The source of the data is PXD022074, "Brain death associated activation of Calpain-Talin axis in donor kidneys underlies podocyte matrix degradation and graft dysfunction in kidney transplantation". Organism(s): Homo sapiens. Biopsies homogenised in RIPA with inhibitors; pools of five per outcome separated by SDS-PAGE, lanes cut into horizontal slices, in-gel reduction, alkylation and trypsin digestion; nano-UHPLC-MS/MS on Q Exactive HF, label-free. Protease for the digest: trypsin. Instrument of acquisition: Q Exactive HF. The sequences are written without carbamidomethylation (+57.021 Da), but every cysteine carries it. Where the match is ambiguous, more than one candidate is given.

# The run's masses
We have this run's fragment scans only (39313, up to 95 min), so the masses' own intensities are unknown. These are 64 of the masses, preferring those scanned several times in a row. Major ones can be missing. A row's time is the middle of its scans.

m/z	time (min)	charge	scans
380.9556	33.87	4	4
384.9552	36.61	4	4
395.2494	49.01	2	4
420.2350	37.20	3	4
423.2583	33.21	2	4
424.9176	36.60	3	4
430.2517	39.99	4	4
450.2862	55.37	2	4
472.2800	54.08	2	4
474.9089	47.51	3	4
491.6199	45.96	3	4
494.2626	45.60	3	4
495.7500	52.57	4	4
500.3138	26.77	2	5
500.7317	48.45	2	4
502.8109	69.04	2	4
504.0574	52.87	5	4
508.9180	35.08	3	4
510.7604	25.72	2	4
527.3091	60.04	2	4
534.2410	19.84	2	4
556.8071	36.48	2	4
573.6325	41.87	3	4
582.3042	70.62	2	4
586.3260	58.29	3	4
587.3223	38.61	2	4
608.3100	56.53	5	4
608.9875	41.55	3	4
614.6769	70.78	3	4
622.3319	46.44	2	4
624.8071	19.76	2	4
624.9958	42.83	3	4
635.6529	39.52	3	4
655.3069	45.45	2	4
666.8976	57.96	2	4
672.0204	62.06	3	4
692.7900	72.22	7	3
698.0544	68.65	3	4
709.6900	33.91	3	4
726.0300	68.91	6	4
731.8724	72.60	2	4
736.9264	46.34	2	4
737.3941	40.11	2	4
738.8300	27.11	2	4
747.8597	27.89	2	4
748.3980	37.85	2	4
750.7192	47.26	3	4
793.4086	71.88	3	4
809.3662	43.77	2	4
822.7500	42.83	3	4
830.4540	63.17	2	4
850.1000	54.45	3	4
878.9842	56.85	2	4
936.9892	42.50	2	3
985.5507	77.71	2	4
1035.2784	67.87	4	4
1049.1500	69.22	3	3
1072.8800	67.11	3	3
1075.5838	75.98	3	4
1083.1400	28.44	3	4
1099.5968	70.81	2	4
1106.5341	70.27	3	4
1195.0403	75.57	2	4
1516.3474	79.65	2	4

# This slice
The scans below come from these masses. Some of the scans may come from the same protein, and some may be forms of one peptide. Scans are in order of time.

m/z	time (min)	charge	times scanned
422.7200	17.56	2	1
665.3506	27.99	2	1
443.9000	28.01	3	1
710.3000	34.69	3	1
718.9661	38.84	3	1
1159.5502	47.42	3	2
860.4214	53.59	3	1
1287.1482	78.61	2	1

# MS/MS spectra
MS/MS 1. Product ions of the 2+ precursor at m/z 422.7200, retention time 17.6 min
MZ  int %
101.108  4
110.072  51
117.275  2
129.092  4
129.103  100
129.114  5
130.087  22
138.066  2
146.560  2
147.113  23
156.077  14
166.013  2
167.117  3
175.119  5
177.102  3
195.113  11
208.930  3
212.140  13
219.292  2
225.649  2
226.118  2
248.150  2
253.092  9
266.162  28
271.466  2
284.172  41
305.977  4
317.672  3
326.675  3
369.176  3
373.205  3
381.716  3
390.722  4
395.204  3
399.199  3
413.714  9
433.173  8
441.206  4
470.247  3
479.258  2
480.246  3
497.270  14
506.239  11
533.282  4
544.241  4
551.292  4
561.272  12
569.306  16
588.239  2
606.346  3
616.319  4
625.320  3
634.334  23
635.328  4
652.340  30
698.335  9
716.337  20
Peak labels:
- y_1 +K, 147.113
- y_2 +H, 284.172
- y_3 +D, 399.199
- y_5 +GI, 569.306
- y_6 +M[+15.9949], 716.337
- b_5, 561.272
- b_6 +H, 698.335
- y_1-H2O, 129.103
- y_1-NH3, 130.087
- y_2-H2O, 266.162
- y_5-H2O, 551.292
- y_6-CH4SO, 652.340
- b_2-CH4SO, 212.140
- b_5-CH4SO, 497.270
- b_5-NH3, 544.241
- b_6-CH4SO, 634.334
- a_1, 101.108
- prec-CH4SO++, 390.722
- prec-H2O++, 413.714
- internal-M[+15.9949]GID, 433.173
- immonium H, 110.072
Peptide: KM[+15.9949]GIDHK
Assignment confidence: confident
Not ruled out: n/a
From: RNA-splicing ligase RtcB homolog (RTCB, Q9Y3I0)

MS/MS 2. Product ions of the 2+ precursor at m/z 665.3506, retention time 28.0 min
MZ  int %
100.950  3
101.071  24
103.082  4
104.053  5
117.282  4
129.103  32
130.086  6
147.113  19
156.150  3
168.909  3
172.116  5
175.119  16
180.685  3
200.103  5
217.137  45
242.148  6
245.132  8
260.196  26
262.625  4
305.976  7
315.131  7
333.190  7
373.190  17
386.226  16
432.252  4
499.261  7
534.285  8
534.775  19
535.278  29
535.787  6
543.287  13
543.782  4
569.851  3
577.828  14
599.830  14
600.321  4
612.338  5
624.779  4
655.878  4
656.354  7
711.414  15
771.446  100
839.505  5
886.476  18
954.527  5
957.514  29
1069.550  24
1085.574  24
Peak labels:
- y_1 +R, 175.119
- y_3 +SA, 333.190
- y_4 +V, 432.252
- y_7 +PNK, 771.446
- y_7++, 386.226
- y_8 +D, 886.476
- y_9 +A, 957.514
- y_10 +Q, 1085.574
- y_10++, 543.287
- y_11++ +L, 599.830
- b_2 +ML, 245.132
- b_3 +Q, 373.190
- b_9++, 499.261
- y_10-H2O++, 534.285
- y_10-NH3++, 534.775
- a_2, 217.137
- prec-H2O++, 656.354
- internal-QA, 200.103
- internal-LQ, 242.148
- internal-QAD, 315.131
- immonium Q, 101.071
- immonium M, 104.053
Peptide: MLQADPNKVSAR
Assignment confidence: confident
Not ruled out: n/a
From: RNA-splicing ligase RtcB homolog (RTCB, Q9Y3I0)

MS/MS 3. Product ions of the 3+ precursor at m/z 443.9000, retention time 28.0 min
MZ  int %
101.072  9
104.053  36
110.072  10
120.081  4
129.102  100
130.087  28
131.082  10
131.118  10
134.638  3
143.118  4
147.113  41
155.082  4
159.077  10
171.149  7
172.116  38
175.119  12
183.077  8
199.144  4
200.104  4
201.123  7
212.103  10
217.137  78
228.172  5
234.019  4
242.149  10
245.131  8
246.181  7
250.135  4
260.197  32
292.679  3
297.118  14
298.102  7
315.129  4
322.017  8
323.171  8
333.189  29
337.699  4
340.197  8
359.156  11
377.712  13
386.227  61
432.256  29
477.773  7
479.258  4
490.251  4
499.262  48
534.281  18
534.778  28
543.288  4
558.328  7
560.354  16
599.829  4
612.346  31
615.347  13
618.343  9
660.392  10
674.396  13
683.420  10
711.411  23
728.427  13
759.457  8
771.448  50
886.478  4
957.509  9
The same neutral mass as scan 2, in a different charge state and at about the same time. Shared peaks include that scan's y_3, y_4, y_7, y_7++, y_8, y_9, y_10++ and y_11++.
Peak labels:
- y_1 +R, 175.119
- y_3 +SA, 333.189
- y_4 +V, 432.256
- y_5 +K, 560.354
- y_6 +N, 674.396
- y_6++, 337.699
- y_7 +P, 771.448
- y_7++, 386.227
- y_8 +D, 886.478
- y_9 +A, 957.509
- y_9++, 479.258
- y_10++ +Q, 543.288
- y_11++ +L, 599.829
- b_2 +ML, 245.131
- b_9++, 499.262
- y_7-NH3++, 377.712
- y_10-H2O++, 534.281
- y_10-NH3++, 534.778
- b_9-H2O++, 490.251
- a_2, 217.137
- internal-SA-CO, 131.082
- internal-SA, 159.077
- internal-QA, 200.104
- internal-PN, 212.103
- internal-KV, 228.172
- internal-LQ, 242.149
- internal-QAD, 315.129
- internal-PNK, 340.197
- immonium Q, 101.072
- immonium M, 104.053
Peptide: MLQADPNKVSAR
Assignment confidence: fairly confident
Not ruled out: n/a
From: RNA-splicing ligase RtcB homolog (RTCB, Q9Y3I0)

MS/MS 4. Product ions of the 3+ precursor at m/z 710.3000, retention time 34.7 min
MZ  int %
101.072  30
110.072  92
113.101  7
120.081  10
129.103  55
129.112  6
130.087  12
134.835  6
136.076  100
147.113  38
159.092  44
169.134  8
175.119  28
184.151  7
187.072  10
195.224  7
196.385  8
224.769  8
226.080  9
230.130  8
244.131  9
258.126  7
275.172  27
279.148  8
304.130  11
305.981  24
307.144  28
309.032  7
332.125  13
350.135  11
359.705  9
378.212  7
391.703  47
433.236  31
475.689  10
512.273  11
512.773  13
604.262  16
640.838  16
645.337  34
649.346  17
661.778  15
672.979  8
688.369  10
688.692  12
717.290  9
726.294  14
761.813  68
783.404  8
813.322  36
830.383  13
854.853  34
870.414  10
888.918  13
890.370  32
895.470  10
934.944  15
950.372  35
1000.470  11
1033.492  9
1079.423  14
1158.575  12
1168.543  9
Peak labels:
- y_1 +R, 175.119
- y_6, 813.322
- y_7 +H, 950.372
- y_7++, 475.689
- y_8 +E, 1079.423
- y_9++ +K, 604.262
- y_10++ +D, 661.778
- y_11++ +E, 726.294
- y_12++ +A, 761.813
- y_13++ +W, 854.853
- y_14++ +A, 890.370
- b_2 +EG, 187.072
- b_3 +Y, 350.135
- y_11-H2O++, 717.290
- b_3-H2O, 332.125
- internal-AW-CO, 230.130
- internal-DK, 244.131
- internal-AW, 258.126
- immonium H, 110.072
- immonium R, 129.112
- immonium Y, 136.076
- immonium W, 159.092
Peptide: EGYAWAEDKEHCEEYGR
Assignment confidence: fairly confident
Not ruled out: n/a
From: RNA-splicing ligase RtcB homolog (RTCB, Q9Y3I0)

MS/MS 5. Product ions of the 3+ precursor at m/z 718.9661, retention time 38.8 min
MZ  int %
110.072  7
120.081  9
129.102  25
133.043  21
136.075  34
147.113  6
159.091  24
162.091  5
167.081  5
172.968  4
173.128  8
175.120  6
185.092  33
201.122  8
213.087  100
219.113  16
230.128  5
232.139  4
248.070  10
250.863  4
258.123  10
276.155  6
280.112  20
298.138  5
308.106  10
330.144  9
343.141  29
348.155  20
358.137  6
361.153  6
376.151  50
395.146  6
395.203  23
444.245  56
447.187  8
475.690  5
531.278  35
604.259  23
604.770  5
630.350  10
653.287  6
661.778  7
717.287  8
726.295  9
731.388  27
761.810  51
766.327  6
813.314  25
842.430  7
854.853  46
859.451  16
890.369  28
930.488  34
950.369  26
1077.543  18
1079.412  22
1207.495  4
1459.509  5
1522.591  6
Against scan 4, the neutral mass is about 26.00 Da heavier. The peaks in common include scan 4's y_7++, y_8, y_9++, y_10++, y_11++, y_12++, y_13++ and y_14++.
Peak labels:
- y_1 +R, 175.120
- y_2 +G, 232.139
- y_3 +Y, 395.203
- y_5 +EE, 653.287
- y_6 +C, 813.314
- y_7 +H, 950.369
- y_7++, 475.690
- y_8 +E, 1079.412
- y_9 +K, 1207.495
- y_9++, 604.259
- y_10++ +D, 661.778
- y_11++ +E, 726.295
- y_12++ +A, 761.810
- y_13++ +W, 854.853
- y_14++ +A, 890.369
- b_2 +[+26.0157]-EG, 213.087
- b_3 +Y, 376.151
- b_4 +A, 447.187
- y_11-H2O++, 717.287
- b_3-H2O, 358.137
- a_2, 185.092
- a_3, 348.155
- internal-AW-CO, 230.128
- internal-AW, 258.123
- immonium H, 110.072
- immonium C(cam), 133.043
- immonium Y, 136.075
- immonium W, 159.091
Peptide: [+26.0157]-EGYAWAEDKEHCEEYGR
Assignment confidence: fairly confident
Not ruled out: n/a
From: RNA-splicing ligase RtcB homolog (RTCB, Q9Y3I0)

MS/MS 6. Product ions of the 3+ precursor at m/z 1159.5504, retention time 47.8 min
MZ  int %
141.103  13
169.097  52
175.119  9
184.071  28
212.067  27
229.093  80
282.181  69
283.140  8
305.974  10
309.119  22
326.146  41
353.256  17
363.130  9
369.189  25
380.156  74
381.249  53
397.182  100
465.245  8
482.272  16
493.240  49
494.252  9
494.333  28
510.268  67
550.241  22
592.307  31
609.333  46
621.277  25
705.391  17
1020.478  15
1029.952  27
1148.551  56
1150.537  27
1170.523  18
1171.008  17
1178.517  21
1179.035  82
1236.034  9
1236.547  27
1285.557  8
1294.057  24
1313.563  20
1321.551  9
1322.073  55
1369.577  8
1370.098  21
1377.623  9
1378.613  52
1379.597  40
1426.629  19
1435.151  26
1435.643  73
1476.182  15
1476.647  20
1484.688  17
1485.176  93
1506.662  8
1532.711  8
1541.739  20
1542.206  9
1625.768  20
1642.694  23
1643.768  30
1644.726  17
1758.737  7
Peak labels:
- y_1 +R, 175.119
- y_4 +SCQ, 550.241
- y_5 +A, 621.277
- y_9, 1020.478
- y_11 +GA, 1148.551
- y_13 +N[+0.9840]D, 1378.613
- y_14 +Q, 1506.662
- y_16 +DH, 1758.737
- y_18++ +HY, 1029.952
- y_21++ +GQI, 1179.035
- y_22++ +N, 1236.034
- b_2 +NN, 229.093
- b_3 +P, 326.146
- b_4 +A, 397.182
- b_5 +I, 510.268
- b_6 +V, 609.333
- y_21-NH3++, 1170.523
- b_2-NH3, 212.067
- b_3-NH3, 309.119
- b_4-NH3, 380.156
- b_5-NH3, 493.240
- b_6-NH3, 592.307
- b_7-NH3, 705.391
- a_4, 369.189
- a_5, 482.272
- internal-PA-CO, 141.103
- internal-PA, 169.097
- internal-PAI, 282.181
- internal-NPA, 283.140
- internal-PAIV, 381.249
- internal-PAIVI, 494.333
Peptide: NNPAIVIIGNNGQIHYDHQN[+0.9840]DGASQALASCQR
Assignment confidence: leaning
Not ruled out: NNPAIVIIGNNGQIHYDHQ[+0.9840]NDGASQALASCQR [doubtful]
Localization is not certain.
From: Protein ERGIC-53 (LMAN1, P49257)

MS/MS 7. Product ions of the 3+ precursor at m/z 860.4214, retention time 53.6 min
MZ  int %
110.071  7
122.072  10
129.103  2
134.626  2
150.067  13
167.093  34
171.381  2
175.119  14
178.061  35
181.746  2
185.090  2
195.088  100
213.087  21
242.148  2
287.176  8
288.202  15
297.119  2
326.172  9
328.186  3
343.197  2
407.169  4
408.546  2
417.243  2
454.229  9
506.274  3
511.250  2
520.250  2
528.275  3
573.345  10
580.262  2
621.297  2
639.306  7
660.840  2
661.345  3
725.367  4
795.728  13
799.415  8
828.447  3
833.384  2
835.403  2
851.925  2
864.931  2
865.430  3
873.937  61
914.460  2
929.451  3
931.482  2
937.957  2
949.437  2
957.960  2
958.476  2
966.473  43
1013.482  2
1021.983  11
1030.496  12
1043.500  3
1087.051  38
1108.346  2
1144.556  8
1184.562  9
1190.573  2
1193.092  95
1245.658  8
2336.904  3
Peak labels:
- y_1 +R, 175.119
- y_2 +L, 288.202
- y_3 +E, 417.243
- y_4 +R, 573.345
- y_4++, 287.176
- y_8, 931.482
- y_11++ +IFE, 660.840
- y_12++ +E, 725.367
- y_15++ +PAE, 873.937
- y_16++ +Q, 937.957
- y_17++ +G, 966.473
- y_18++ +Q, 1030.496
- y_19++ +L, 1087.051
- y_20++ +D, 1144.556
- y_21++ +P, 1193.092
- y_21+++, 795.728
- b_2 +GH, 195.088
- b_4 +PD, 407.169
- b_5 +L, 520.250
- b_8 +QGQ, 833.384
- y_8-NH3, 914.460
- y_9-NH3, 1043.500
- y_10-NH3, 1190.573
- y_15-H2O++, 864.931
- y_15-NH3++, 865.430
- y_16-NH3++, 929.451
- y_17-NH3++, 957.960
- y_18-NH3++, 1021.983
- y_21-NH3++, 1184.562
- a_2, 167.093
- internal-PD-CO, 185.090
- internal-PD, 213.087
- internal-LQ, 242.148
- internal-PDL, 326.172
- internal-PDLQ, 454.229
- internal-PDLQG, 511.250
- internal-PDLQGQ, 639.306
- immonium H, 110.071
Peptide: GHPDLQGQPAEEIFESVGDRELR
Assignment confidence: confident
Not ruled out: n/a
From: Protein ERGIC-53 (LMAN1, P49257)

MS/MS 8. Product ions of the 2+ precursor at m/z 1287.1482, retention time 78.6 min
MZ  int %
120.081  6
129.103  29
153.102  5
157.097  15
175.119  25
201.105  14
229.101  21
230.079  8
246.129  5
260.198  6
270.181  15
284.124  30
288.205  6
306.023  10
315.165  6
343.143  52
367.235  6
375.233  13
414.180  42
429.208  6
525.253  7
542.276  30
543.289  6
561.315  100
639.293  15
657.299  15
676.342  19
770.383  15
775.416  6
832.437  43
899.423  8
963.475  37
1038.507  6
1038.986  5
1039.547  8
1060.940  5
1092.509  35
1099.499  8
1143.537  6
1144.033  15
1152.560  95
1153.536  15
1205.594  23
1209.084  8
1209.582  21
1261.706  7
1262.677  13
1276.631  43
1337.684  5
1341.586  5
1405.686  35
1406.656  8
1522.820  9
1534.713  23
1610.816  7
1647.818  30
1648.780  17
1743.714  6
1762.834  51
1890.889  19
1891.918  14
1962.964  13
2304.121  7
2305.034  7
Peak labels:
- y_1 +R, 175.119
- y_2 +L, 288.205
- y_3 +S, 375.233
- y_4 +W, 561.315
- y_5 +D, 676.342
- y_6 +V, 775.416
- y_7 +G, 832.437
- y_8 +M, 963.475
- y_9 +E, 1092.509
- y_10 +L, 1205.594
- y_11 +A, 1276.631
- y_12 +E, 1405.686
- y_13 +E, 1534.713
- y_14 +L, 1647.818
- y_15 +D, 1762.834
- y_18++ +NAK, 1038.507
- y_20 +PM, 2304.121
- y_20++, 1152.560
- y_21++ +I, 1209.084
- b_2 +GV, 157.097
- b_3 +I, 270.181
- b_4 +P, 367.235
- b_10, 1039.547
- b_15, 1610.816
- b_21++, 1143.537
- y_20-NH3++, 1144.033
- a_2, 129.103
- internal-PM-CO, 201.105
- internal-PM, 229.101
- internal-AKD, 315.165
- internal-PMN, 343.143
- internal-PMNA, 414.180
- internal-NAKD, 429.208
- internal-PMNAK, 542.276
- internal-PMNAKD, 657.299
- y_21++ isotope, 1209.582
Peptide: GVIPMNAKDLEEALEMGVDWSLR
Assignment confidence: fairly confident
Not ruled out: n/a
From: RNA-splicing ligase RtcB homolog (RTCB, Q9Y3I0)

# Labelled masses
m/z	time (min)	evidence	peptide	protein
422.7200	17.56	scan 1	KM[+15.9949]GIDHK	RTCB
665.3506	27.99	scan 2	MLQADPNKVSAR	RTCB
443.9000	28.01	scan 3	MLQADPNKVSAR	RTCB
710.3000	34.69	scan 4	EGYAWAEDKEHCEEYGR	RTCB
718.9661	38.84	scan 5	[+26.0157]-EGYAWAEDKEHCEEYGR	RTCB
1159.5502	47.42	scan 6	NNPAIVIIGNNGQIHYDHQN[+0.9840]DGASQALASCQR (site uncertain)	LMAN1
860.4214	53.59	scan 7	GHPDLQGQPAEEIFESVGDRELR	LMAN1
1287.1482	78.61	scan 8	GVIPMNAKDLEEALEMGVDWSLR	RTCB

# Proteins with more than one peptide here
- Scans 1, 2, 3, 4, 5 and 8: 4 peptides of RNA-splicing ligase RtcB homolog (RTCB, Q9Y3I0). These scans cover residues 159-210 and 245-251 of its 505 residues.
- Scans 6 and 7: 2 peptides of Protein ERGIC-53 (LMAN1, P49257). These scans cover residues 161-192 and 310-332 of its 510 residues.